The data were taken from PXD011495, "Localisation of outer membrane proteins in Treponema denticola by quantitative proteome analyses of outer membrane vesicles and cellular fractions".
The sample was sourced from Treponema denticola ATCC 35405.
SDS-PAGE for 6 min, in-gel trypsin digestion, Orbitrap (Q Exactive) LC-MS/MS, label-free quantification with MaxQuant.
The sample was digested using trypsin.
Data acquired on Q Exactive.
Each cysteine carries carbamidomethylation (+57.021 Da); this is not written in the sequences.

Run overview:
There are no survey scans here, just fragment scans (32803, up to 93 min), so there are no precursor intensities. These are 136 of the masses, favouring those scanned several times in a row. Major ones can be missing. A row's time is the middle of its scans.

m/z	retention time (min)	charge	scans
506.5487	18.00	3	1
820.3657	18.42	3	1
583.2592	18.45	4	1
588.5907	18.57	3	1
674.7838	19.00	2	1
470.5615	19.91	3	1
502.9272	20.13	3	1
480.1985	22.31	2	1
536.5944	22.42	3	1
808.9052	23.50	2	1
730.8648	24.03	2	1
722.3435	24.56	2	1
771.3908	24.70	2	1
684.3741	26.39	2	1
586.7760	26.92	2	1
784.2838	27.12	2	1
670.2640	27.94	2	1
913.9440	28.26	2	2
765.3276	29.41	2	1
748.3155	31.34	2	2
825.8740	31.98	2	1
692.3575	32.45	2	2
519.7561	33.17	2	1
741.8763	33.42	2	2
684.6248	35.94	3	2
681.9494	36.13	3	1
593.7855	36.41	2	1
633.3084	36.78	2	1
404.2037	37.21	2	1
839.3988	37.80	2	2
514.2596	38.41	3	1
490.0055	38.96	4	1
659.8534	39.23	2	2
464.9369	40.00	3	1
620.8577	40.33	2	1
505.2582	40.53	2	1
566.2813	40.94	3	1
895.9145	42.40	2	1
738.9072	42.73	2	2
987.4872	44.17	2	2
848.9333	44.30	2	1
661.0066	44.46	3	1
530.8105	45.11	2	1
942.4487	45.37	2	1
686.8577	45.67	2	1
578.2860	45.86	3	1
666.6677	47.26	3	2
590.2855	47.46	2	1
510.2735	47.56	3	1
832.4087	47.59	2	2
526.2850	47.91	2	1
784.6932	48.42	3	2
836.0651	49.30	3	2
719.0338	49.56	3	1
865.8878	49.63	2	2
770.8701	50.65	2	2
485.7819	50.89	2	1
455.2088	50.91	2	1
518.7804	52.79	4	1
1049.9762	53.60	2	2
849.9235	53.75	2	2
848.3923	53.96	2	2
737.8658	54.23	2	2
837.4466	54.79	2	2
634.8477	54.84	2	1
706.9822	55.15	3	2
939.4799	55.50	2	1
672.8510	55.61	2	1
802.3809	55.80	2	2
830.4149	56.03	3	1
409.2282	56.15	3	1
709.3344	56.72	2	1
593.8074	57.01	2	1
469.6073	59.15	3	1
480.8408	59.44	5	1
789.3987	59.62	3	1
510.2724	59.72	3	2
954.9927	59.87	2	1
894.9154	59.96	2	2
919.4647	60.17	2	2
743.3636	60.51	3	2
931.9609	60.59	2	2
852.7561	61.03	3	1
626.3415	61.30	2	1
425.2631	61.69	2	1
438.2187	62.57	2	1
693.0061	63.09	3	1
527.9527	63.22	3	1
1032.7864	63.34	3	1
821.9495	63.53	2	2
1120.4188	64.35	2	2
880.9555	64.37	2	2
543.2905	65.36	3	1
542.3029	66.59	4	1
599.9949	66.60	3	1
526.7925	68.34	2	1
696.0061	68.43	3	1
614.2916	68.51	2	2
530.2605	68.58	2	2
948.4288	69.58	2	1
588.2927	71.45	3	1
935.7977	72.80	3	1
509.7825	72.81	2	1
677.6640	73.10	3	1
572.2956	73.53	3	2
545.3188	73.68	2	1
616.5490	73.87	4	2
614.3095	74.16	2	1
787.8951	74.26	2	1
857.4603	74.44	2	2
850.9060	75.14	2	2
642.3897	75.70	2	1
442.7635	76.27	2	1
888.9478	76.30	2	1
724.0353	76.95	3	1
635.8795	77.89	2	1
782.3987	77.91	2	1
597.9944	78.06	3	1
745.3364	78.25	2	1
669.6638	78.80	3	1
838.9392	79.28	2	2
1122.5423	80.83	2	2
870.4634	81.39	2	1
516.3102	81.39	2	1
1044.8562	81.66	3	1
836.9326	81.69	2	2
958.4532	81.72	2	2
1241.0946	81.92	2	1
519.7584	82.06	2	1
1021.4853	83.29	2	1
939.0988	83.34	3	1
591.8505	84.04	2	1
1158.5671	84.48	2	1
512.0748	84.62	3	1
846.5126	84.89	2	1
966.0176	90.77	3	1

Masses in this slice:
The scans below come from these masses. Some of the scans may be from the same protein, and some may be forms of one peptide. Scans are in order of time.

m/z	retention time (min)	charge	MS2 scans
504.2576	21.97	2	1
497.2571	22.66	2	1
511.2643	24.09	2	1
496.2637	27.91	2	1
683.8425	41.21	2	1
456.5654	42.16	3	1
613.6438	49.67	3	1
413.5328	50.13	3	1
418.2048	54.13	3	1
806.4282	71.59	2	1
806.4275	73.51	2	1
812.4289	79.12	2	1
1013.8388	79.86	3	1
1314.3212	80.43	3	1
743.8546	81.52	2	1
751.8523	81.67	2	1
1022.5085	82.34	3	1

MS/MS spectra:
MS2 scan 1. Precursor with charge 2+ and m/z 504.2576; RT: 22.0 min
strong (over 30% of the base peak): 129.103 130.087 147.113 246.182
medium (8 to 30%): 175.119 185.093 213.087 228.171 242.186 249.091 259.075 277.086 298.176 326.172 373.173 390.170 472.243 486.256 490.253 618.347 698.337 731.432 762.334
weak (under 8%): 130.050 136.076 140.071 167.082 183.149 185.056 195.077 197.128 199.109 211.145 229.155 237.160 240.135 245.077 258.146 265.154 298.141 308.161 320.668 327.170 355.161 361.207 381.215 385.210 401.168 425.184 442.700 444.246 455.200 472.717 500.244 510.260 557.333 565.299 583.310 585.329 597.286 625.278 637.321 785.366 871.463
Top candidate: M[+15.9949]EIKEDVK
ID confidence: 0.99
Source protein: Glycine cleavage system H protein (gcvH, Q73M83)
Annotated peaks:
129.103	y1-H2O
130.087	y1-NH3
147.113	y1
213.087	b2-CH4SO
228.171	y2-H2O
229.155	y2-NH3
240.135	KE-H2O internal
242.186	IK internal
245.077	ED internal
246.182	y2
249.091	a2
258.146	KE internal
259.075	b2-H2O
277.086	b2
326.172	b3-CH4SO
355.161	KED-H2O internal
361.207	y3
373.173	KED internal
390.170	b3
472.243	y4-H2O
486.256	IKED internal
490.253	y4
583.310	b5-CH4SO
618.347	y5
698.337	b6-CH4SO
731.432	y6
762.334	b6

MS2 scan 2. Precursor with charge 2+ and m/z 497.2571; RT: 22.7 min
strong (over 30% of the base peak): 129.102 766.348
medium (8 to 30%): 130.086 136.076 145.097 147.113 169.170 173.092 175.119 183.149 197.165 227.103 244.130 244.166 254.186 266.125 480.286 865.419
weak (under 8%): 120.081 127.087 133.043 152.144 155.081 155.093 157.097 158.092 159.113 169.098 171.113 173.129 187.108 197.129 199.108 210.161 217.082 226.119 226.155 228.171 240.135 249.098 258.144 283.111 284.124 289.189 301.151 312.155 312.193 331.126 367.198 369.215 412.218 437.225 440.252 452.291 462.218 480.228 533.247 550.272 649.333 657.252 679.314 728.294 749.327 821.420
Top candidate: KVSENFNR
ID confidence: 0.99
Source protein: Schlafen group 3-like DNA/RNA helicase domain-containing protein (TDE_0298, Q73QZ5)
Annotated peaks:
120.081	immonium F
158.092	y1-NH3
175.119	y1
210.161	b2-H2O
228.171	b2
331.126	SEN internal
533.247	y4-NH3
550.272	y4
679.314	y5
749.327	y6-NH3
766.348	y6
865.419	y7

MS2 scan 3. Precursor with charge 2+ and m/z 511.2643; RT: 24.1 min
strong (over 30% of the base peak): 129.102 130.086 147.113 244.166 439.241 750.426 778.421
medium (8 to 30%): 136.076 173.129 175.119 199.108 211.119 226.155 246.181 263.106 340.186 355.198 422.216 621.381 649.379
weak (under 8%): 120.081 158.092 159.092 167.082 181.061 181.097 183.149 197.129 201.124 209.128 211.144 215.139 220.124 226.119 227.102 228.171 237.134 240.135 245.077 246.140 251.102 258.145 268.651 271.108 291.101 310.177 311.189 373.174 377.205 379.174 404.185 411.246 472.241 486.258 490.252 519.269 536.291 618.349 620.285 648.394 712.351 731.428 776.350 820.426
Compared with scan 1, the neutral mass is about 14.01 Da heavier. Recurring here: that scan's y1, y2, y4, y5 and y6. Shifted by that mass: that scan's b2 to 291.101, b3 to 404.185, b6 to 776.350.
Top candidate: M[+15.9949]E[+14.0157]IKEDVK
ID confidence: 0.90
Source protein: Glycine cleavage system H protein (gcvH, Q73M83)
Annotated peaks:
129.102	y1-H2O
130.086	y1-NH3
147.113	y1
227.102	b2-CH4SO
228.171	y2-H2O
246.181	y2
263.106	a2
291.101	b2
340.186	b3-CH4SO
373.174	KED internal
404.185	b3
472.241	y4-H2O
486.258	IKED internal
490.252	y4
618.349	y5
712.351	b6-CH4SO
731.428	y6
776.350	b6

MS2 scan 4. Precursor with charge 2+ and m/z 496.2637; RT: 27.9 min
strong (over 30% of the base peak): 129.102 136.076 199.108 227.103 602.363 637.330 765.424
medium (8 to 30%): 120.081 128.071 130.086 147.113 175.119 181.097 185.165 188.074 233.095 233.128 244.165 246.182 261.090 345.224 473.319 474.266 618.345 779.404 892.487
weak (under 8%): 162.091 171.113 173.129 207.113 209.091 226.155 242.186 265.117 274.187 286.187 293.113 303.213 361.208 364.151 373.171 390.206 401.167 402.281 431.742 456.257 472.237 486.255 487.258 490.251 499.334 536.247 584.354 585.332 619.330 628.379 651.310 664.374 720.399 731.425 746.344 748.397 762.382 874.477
Against scan 1, this peptide measures about 15.99 Da lighter. The peaks in common include that scan's y1, y2, y3, y4, y5 and y6. Moved by the same mass: scan 1's b2 to 261.090, b6 to 746.344.
Top candidate: MEIKEDVK
ID confidence: 0.90
Source protein: Glycine cleavage system H protein (gcvH, Q73M83)
Annotated peaks:
129.102	y1-H2O
130.086	y1-NH3
147.113	y1
233.095	a2
246.182	y2
261.090	b2
361.208	y3
472.237	y4-H2O
487.258	parent-H2O++
490.251	y4
618.345	y5
731.425	y6
746.344	b6

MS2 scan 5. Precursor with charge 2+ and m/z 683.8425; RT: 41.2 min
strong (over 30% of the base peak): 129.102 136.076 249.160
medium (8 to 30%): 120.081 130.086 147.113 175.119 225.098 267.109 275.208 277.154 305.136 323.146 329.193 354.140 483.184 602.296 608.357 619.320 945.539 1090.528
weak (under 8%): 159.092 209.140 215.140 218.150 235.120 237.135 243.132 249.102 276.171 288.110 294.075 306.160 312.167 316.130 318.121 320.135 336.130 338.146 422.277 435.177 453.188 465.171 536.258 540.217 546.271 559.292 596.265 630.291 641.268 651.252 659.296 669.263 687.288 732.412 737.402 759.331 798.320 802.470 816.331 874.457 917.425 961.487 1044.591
Top candidate: YLESHEWFKK
ID confidence: 0.99
Source protein: Glycine cleavage system H protein (gcvH, Q73M83)
Annotated peaks:
120.081	immonium F
129.102	y1-H2O
130.086	y1-NH3
136.076	immonium Y
147.113	y1
159.092	immonium W
215.140	LE-CO internal
225.098	SH internal
243.132	LE internal
249.160	a2
267.109	HE internal
275.208	y2
276.171	FK internal
277.154	b2
316.130	EW internal
336.130	ESH-H2O internal
354.140	ESH internal
422.277	y3
435.177	HEW-H2O internal
453.188	HEW internal
483.184	ESHE internal
540.217	SHEW internal
602.296	a5
608.357	y4
630.291	b5
737.402	y5
759.331	b6
874.457	y6
961.487	y7
1090.528	y8

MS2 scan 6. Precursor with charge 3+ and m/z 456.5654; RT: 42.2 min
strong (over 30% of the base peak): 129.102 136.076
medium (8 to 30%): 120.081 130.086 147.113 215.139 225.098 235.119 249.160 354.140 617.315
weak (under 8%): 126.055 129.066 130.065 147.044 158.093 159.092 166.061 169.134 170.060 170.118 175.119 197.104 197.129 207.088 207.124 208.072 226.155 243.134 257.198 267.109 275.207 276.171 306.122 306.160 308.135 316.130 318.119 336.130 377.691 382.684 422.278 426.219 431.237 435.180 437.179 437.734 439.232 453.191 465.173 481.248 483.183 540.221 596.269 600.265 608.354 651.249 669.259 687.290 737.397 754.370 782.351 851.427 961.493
Top candidate: YLESHEWFKK selected as M+1
ID confidence: 0.98
Source protein: Glycine cleavage system H protein (gcvH, Q73M83)
Annotated peaks:
120.081	immonium F
129.102	y1-H2O
130.086	y1-NH3
136.076	immonium Y
147.113	y1
159.092	immonium W
197.104	SH-CO internal
207.088	SH-H2O internal
215.139	LE-CO internal
225.098	SH internal
243.134	LE internal
249.160	a2
257.198	y2-H2O
267.109	HE internal
275.207	y2
276.171	FK internal
316.130	EW internal
336.130	ESH-H2O internal
354.140	ESH internal
422.278	y3
435.180	HEW-H2O internal
437.734	y6++
453.191	HEW internal
481.248	y7++
483.183	ESHE internal
540.221	SHEW internal
608.354	y4
737.397	y5
961.493	y7

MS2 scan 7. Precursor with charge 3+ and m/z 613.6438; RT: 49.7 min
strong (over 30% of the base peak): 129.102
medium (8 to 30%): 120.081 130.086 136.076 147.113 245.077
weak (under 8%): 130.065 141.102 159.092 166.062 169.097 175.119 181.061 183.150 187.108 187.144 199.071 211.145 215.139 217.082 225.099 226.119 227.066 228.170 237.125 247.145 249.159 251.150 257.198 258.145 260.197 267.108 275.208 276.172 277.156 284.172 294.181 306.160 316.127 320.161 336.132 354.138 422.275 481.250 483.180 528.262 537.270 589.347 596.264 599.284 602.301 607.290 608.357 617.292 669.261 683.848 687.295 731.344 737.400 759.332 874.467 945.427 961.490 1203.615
Top candidate: EDVKYLESHEWFKK selected as M+1
ID confidence: 0.99
Source protein: Glycine cleavage system H protein (gcvH, Q73M83)
Annotated peaks:
120.081	immonium F
129.102	y1-H2O
130.086	y1-NH3
136.076	immonium Y
147.113	y1
159.092	immonium W
217.082	a2
227.066	b2-H2O
245.077	b2
257.198	y2-H2O
275.208	y2
336.132	ESH-H2O internal
354.138	ESH internal
422.275	y3
481.250	y7++
483.180	ESHE internal
602.301	y9++
608.357	y4
617.292	b5-H2O
683.848	y10++
737.400	y5
874.467	y6
961.490	y7
1203.615	y9

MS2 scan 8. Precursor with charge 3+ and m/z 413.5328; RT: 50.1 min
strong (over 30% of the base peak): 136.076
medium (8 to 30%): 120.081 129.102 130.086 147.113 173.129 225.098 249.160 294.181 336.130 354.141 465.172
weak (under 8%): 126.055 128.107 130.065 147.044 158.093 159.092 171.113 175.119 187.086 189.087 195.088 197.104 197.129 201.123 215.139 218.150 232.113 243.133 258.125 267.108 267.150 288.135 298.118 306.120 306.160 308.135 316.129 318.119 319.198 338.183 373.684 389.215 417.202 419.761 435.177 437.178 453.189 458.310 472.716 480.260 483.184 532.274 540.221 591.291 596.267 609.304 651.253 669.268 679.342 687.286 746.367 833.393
Against scan 5, this peptide measures about 128.09 Da lighter. The peaks in common include scan 5's y1. Moved by the same mass: scan 5's y3 to 294.181 (y2 here), y4 to 480.260 (y3 here), y5 to 609.304 (y4 here), y6 to 746.367 (y5 here), y7 to 833.393 (y6 here).
Top candidate: YLESHEWFK
ID confidence: 0.99
Source protein: Glycine cleavage system H protein (gcvH, Q73M83)
Annotated peaks:
120.081	immonium F
129.102	y1-H2O
130.086	y1-NH3
136.076	immonium Y
147.113	y1
159.092	immonium W
197.104	SH-CO internal
215.139	LE-CO internal
225.098	SH internal
243.133	LE internal
249.160	a2
267.108	HE internal
288.135	EW-CO internal
294.181	y2
298.118	EW-H2O internal
316.129	EW internal
336.130	ESH-H2O internal
354.141	ESH internal
373.684	y5++
417.202	y6++
435.177	HEW-H2O internal
453.189	HEW internal
472.716	y7-H2O++
480.260	y3
483.184	ESHE internal
540.221	SHEW internal
591.291	y4-H2O
609.304	y4
746.367	y5
833.393	y6

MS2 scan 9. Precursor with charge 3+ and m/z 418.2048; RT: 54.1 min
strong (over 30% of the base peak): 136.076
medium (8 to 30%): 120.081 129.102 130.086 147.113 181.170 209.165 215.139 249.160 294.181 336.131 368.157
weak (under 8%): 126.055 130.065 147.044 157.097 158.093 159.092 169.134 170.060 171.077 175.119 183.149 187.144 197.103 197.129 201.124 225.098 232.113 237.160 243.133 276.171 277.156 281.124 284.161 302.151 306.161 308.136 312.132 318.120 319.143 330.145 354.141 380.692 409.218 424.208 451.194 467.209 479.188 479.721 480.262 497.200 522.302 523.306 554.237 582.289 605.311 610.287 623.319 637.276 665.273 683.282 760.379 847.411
Against scan 8, this peptide measures about 14.02 Da heavier. The peaks in common include scan 8's y1, y2 and y3. Moved by the same mass, divided by the ion's charge: that scan's y4 to 623.319, y5 to 760.379, y5++ to 380.692, y6 to 847.411, y6++ to 424.208.
Top candidate: YLESHE[+14.0157]WFK
ID confidence: 0.90
Source protein: Glycine cleavage system H protein (gcvH, Q73M83)
Annotated peaks:
120.081	immonium F
129.102	y1-H2O
130.086	y1-NH3
136.076	immonium Y
147.113	y1
159.092	immonium W
197.103	SH-CO internal
215.139	LE-CO internal
225.098	SH internal
243.133	LE internal
249.160	a2
276.171	y2-H2O
277.156	b2
281.124	HE[+14.0157] internal
294.181	y2
302.151	E[+14.0157]W-CO internal
312.132	E[+14.0157]W-H2O internal
330.145	E[+14.0157]W internal
336.131	ESH-H2O internal
354.141	ESH internal
368.157	SHE[+14.0157] internal
380.692	y5++
424.208	y6++
479.721	y7-H2O++
480.262	y3
497.200	ESHE[+14.0157] internal
554.237	SHE[+14.0157]W internal
605.311	y4-H2O
623.319	y4
760.379	y5
847.411	y6

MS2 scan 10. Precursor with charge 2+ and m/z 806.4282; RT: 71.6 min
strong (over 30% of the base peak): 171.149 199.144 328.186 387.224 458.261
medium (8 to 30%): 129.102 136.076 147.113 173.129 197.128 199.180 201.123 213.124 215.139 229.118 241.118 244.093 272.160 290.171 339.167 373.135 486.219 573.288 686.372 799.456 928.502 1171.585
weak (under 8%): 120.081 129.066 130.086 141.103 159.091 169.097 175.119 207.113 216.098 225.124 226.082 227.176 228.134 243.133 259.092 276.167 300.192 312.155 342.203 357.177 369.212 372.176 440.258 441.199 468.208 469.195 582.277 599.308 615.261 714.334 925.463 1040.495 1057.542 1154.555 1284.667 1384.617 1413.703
Top candidate: VVEINEELLDAPE[+14.0157]K
ID confidence: 0.90
Source protein: Glycine cleavage system H protein (gcvH, Q73M83)
Annotated peaks:
129.102	y1-H2O
130.086	y1-NH3
141.103	AP-CO internal
147.113	y1
169.097	AP internal
171.149	a2
199.144	b2
199.180	LL-CO internal
201.123	VE-CO internal
213.124	PE[+14.0157]-CO internal
215.139	EI-CO internal
216.098	NE-CO internal
225.124	EI-H2O internal
226.082	NE-H2O internal
227.176	LL internal
228.134	IN internal
229.118	VE internal
241.118	PE[+14.0157] internal
243.133	EI internal
244.093	NE internal
259.092	EE internal
272.160	y2-H2O
290.171	y2
300.192	a3
312.155	APE[+14.0157] internal
328.186	b3
339.167	EIN-H2O internal
342.203	VEI internal
357.177	EIN internal
369.212	y3-H2O
372.176	EEL internal
373.135	NEE internal
387.224	y3
458.261	y4
486.219	EINE internal
573.288	y5
686.372	y6
799.456	y7
928.502	y8
1057.542	y9
1154.555	y10-NH3
1171.585	y10
1284.667	y11
1413.703	y12

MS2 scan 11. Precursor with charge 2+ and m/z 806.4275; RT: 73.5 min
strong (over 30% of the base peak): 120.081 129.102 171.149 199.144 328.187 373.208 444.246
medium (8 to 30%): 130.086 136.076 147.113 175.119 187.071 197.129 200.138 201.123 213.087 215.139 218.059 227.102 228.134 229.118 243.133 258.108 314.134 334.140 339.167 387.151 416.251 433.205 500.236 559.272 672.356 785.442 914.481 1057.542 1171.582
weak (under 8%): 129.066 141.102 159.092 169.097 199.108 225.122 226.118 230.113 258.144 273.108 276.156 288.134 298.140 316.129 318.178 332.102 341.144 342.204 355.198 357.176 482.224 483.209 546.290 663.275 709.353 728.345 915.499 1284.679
The same precursor as scan 10, but 2 min later. A modification may sit on another residue here, which would move the fragments between the two sites. The peaks in common include scan 10's b2, b3, y1, y9, y10 and y11.
Top candidate: VVEINE[+14.0157]ELLDAPEK
ID confidence: 0.90
Source protein: Glycine cleavage system H protein (gcvH, Q73M83)
Annotated peaks:
129.102	y1-H2O
130.086	y1-NH3
141.102	AP-CO internal
147.113	y1
169.097	AP internal
171.149	a2
187.071	DA internal
199.108	PE-CO internal
199.144	b2
200.138	IN-CO internal
201.123	VE-CO internal
215.139	EI-CO internal
225.122	EI-H2O internal
227.102	PE internal
228.134	IN internal
229.118	VE internal
230.113	NE[+14.0157]-CO internal
243.133	EI internal
258.108	NE[+14.0157] internal
258.144	y2-H2O
273.108	E[+14.0157]E internal
276.156	y2
298.140	APE internal
328.187	b3
339.167	EIN-H2O internal
342.204	VEI internal
355.198	y3-H2O
357.176	EIN internal
373.208	y3
387.151	NE[+14.0157]E internal
444.246	y4
500.236	EINE[+14.0157] internal
559.272	y5
672.356	y6
785.442	y7
914.481	y8
1057.542	y9
1171.582	y10
1284.679	y11

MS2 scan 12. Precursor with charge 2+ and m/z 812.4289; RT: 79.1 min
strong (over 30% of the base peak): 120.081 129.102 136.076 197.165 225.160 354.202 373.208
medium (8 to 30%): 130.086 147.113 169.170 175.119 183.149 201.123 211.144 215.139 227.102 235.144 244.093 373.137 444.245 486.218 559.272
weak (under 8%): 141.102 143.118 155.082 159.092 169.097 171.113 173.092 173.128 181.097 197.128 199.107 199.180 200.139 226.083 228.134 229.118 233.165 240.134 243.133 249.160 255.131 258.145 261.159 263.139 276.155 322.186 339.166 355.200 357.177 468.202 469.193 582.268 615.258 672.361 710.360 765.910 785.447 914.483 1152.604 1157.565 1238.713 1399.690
Against scan 11, the neutral mass is about 12.00 Da heavier. The peaks in common include that scan's y1, y2, y3, y4, y5, y6, y7 and y8.
Top candidate: [+26.0157]-VVEINEELLDAPEK
ID confidence: 0.90
Source protein: Glycine cleavage system H protein (gcvH, Q73M83)
Annotated peaks:
129.102	y1-H2O
130.086	y1-NH3
141.102	AP-CO internal
147.113	y1
169.097	AP internal
197.165	a2
199.107	PE-CO internal
200.139	IN-CO internal
201.123	VE-CO internal
215.139	EI-CO internal
225.160	b2
226.083	NE-H2O internal
227.102	PE internal
228.134	IN internal
229.118	VE internal
243.133	EI internal
244.093	NE internal
258.145	y2-H2O
276.155	y2
339.166	EIN-H2O internal
354.202	b3
355.200	y3-H2O
357.177	EIN internal
373.137	NEE internal
373.208	y3
444.245	y4
486.218	EINE internal
559.272	y5
672.361	y6
785.447	y7
914.483	y8
1157.565	y10
1399.690	y12

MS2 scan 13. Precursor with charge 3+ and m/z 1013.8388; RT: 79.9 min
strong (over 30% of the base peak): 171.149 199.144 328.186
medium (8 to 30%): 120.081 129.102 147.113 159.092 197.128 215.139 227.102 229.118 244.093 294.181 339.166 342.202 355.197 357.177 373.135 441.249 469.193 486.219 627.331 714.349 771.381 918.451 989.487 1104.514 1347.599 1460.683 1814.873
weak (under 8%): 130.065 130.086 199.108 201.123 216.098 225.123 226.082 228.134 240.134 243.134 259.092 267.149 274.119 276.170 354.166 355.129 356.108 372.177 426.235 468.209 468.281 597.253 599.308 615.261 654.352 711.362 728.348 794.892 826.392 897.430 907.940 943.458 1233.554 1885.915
Relative to scan 10, the neutral mass is about 1427.65 Da heavier. Shared peaks include scan 10's b2, b3 and y1. Moved by the same mass: scan 10's y3 to 1814.873 (y15 here), y4 to 1885.915 (y16 here).
Top candidate: VVEINEELLDAPEKINEDAFGSWFFK
ID confidence: 0.99
Source protein: Glycine cleavage system H protein (gcvH, Q73M83)
Annotated peaks:
120.081	immonium F
129.102	y1-H2O
130.086	y1-NH3
147.113	y1
159.092	immonium W
171.149	a2
199.108	PE-CO internal
199.144	b2
201.123	VE-CO internal
215.139	EI-CO internal
216.098	NE-CO internal
225.123	EI-H2O internal
226.082	NE-H2O internal
227.102	PE internal
228.134	IN internal
229.118	VE internal
243.134	EI internal
244.093	NE internal
259.092	EE internal
274.119	SW internal
276.170	y2-H2O
294.181	y2
328.186	b3
339.166	EIN-H2O internal
342.202	VEI internal
354.166	EEL-H2O internal
355.197	PEK internal
357.177	EIN internal
372.177	EEL internal
373.135	NEE internal
426.235	APEK internal
441.249	y3
468.281	PEKI internal
486.219	EINE internal
627.331	y4
711.362	PEKINE internal
771.381	y6
794.892	y13++
907.940	y15++
918.451	y7
943.458	y16++
989.487	y8
1104.514	y9
1233.554	y10
1347.599	y11
1460.683	y12
1814.873	y15
1885.915	y16

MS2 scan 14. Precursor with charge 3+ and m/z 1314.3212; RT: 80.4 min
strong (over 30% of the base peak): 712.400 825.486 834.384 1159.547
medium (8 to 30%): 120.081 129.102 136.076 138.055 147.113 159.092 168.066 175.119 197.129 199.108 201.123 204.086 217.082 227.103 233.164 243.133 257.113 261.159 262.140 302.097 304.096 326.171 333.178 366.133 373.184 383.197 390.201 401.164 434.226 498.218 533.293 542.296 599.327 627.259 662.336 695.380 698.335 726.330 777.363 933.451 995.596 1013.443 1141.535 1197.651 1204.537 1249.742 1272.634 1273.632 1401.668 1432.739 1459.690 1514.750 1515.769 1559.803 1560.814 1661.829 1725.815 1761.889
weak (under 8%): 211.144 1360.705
Top candidate: KEGNIGIIGISDYAQSEMGDVVFIELPEVGDEVTADK selected as M+3
ID confidence: 0.99
Source protein: Glycine cleavage system H protein (gcvH, Q73M83)
Annotated peaks:
120.081	immonium F
129.102	y1-H2O
136.076	immonium Y
147.113	y1
199.108	PE-CO internal
201.123	IS internal
211.144	LP internal
217.082	SE internal
227.103	PE internal
233.164	FI-CO internal
243.133	IE internal
261.159	FI internal
262.140	y2
302.097	GDE internal
304.096	MGD internal
326.171	PEV internal
333.178	y3
390.201	FIE internal
401.164	EVGD internal
434.226	y4
498.218	PEVGD internal
533.293	y5
542.296	b5
599.327	b12++
627.259	PEVGDE internal
662.336	y6
695.380	b7-NH3
712.400	b7
777.363	y7
825.486	b8
834.384	y8
933.451	y9
995.596	b10
1141.535	y11-H2O
1159.547	y11
1197.651	b12
1272.634	y12
1273.632	y12 isotope
1360.705	b13
1401.668	y13
1514.750	y14
1559.803	b15
1560.814	b15 isotope
1661.829	y15

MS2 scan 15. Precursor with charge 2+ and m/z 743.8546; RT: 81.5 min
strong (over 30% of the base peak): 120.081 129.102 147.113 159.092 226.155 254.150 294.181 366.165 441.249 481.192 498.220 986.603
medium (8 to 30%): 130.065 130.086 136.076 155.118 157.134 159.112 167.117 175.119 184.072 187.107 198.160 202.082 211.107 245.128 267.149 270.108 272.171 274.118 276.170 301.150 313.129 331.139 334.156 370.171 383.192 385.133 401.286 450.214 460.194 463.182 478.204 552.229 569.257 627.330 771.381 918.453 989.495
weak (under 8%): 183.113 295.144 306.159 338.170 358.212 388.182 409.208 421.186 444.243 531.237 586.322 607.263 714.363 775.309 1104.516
Compared with scan 13, the neutral mass is about 1552.80 Da lighter. The peaks in common include that scan's y1, y2, y3, y4, y6, y7, y8 and y9.
Top candidate: [+26.0157]-INEDAFGSWFFK
ID confidence: 0.90
Source protein: Glycine cleavage system H protein (gcvH, Q73M83)
Annotated peaks:
120.081	immonium F
129.102	y1-H2O
130.086	y1-NH3
147.113	y1
159.092	immonium W
226.155	a2
254.150	b2
267.149	FF-CO internal
274.118	SW internal
276.170	y2-H2O
294.181	y2
295.144	FF internal
306.159	WF-CO internal
313.129	GSW-H2O internal
331.139	GSW internal
334.156	WF internal
366.165	b3-NH3
383.192	b3
421.186	SWF internal
441.249	y3
463.182	EDAF internal
481.192	b4-NH3
498.220	b4
552.229	b5-NH3
569.257	b5
627.330	y4
714.363	y5
771.381	y6
918.453	y7
989.495	y8
1104.516	y9

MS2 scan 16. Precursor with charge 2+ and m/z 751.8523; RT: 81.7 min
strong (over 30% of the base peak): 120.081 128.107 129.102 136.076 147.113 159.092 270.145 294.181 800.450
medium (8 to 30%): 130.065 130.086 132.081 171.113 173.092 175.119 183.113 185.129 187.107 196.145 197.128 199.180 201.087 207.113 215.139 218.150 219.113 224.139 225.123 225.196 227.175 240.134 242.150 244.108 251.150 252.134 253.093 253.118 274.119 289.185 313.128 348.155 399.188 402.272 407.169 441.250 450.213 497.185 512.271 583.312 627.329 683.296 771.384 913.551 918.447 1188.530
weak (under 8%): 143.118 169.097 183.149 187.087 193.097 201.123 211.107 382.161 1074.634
Against scan 15, the neutral mass is about 16.00 Da heavier. Shared peaks include scan 15's y1, y2, y3, y4, y6 and y7. Moved by the same mass: scan 15's b2 to 270.145, b3 to 399.188.
Top candidate: [+42.0106]-INEDAFGSWFFK
ID confidence: 0.75
Source protein: Glycine cleavage system H protein (gcvH, Q73M83), if the peptide is right
Annotated peaks:
120.081	immonium F
128.107	a1
129.102	y1-H2O
130.086	y1-NH3
147.113	y1
159.092	immonium W
219.113	AF internal
242.150	a2
252.134	b2-H2O
253.118	b2-NH3
270.145	b2
274.119	SW internal
294.181	y2
382.161	b3-NH3
399.188	b3
441.250	y3
497.185	b4-NH3
627.329	y4
771.384	y6
918.447	y7

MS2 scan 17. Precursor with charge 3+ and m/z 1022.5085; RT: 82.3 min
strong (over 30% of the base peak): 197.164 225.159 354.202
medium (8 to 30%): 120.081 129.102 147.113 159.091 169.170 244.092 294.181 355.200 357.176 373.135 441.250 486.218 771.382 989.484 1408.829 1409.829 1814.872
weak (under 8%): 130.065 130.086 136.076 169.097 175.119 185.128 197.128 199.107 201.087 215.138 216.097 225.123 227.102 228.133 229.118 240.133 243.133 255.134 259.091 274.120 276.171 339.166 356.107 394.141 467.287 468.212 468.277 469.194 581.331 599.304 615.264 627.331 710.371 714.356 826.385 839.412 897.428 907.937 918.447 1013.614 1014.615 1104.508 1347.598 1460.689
Relative to scan 13, the neutral mass is about 26.01 Da heavier. Shared peaks include scan 13's y6, y7, y8, y9, y11, y12, y15 and y15++. Moved by the same mass: scan 13's b2 to 225.159, b3 to 354.202.
Top candidate: [+26.0157]-VVEINEELLDAPEKINEDAFGSWFFK
ID confidence: 0.90
Source protein: Glycine cleavage system H protein (gcvH, Q73M83)
Annotated peaks:
120.081	immonium F
129.102	y1-H2O
130.086	y1-NH3
147.113	y1
159.091	immonium W
169.097	AP internal
197.164	a2
199.107	PE-CO internal
215.138	EI-CO internal
216.097	NE-CO internal
225.123	EI-H2O internal
225.159	b2
227.102	PE internal
228.133	IN internal
229.118	VE internal
243.133	EI internal
244.092	NE internal
259.091	EE internal
274.120	SW internal
276.171	y2-H2O
294.181	y2
339.166	EIN-H2O internal
354.202	b3
355.200	PEK internal
357.176	EIN internal
373.135	NEE internal
441.250	y3
467.287	b4
468.277	PEKI internal
486.218	EINE internal
581.331	b5
627.331	y4
710.371	b6
714.356	y5
771.382	y6
839.412	b7
907.937	y15++
918.447	y7
989.484	y8
1104.508	y9
1347.598	y11
1460.689	y12
1814.872	y15

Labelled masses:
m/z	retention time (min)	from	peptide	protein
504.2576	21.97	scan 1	M[+15.9949]EIKEDVK	gcvH
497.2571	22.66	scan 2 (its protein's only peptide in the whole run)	KVSENFNR	Schlafen group 3-like DNA/RNA helicase domain-containing protein (Q73QZ5) (rests on one peptide)
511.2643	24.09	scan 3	M[+15.9949]E[+14.0157]IKEDVK	gcvH
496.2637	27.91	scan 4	MEIKEDVK	gcvH
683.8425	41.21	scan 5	YLESHEWFKK	gcvH
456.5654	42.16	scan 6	YLESHEWFKK selected as M+1	gcvH
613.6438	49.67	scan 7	EDVKYLESHEWFKK selected as M+1	gcvH
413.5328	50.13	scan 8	YLESHEWFK	gcvH
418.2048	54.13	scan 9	YLESHE[+14.0157]WFK	gcvH
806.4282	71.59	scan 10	VVEINEELLDAPE[+14.0157]K	gcvH
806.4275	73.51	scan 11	VVEINE[+14.0157]ELLDAPEK	gcvH
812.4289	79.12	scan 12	[+26.0157]-VVEINEELLDAPEK	gcvH
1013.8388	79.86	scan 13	VVEINEELLDAPEKINEDAFGSWFFK	gcvH
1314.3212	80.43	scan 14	KEGNIGIIGISDYAQSEMGDVVFIELPEVGDEVTADK selected as M+3	gcvH
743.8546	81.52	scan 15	[+26.0157]-INEDAFGSWFFK	gcvH
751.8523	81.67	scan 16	[+42.0106]-INEDAFGSWFFK (uncertain)	gcvH, if the peptide is right
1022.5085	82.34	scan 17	[+26.0157]-VVEINEELLDAPEKINEDAFGSWFFK	gcvH

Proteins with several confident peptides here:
- Scans 1, 3, 4, 5, 6, 7, 8, 9, 10, 11, 12, 13, 14, 15 and 17: 8 peptides of Glycine cleavage system H protein (gcvH, Q73M83). These scans cover residues 1-54 and 76-101 of its 122 residues. Scan 16 may belong here too.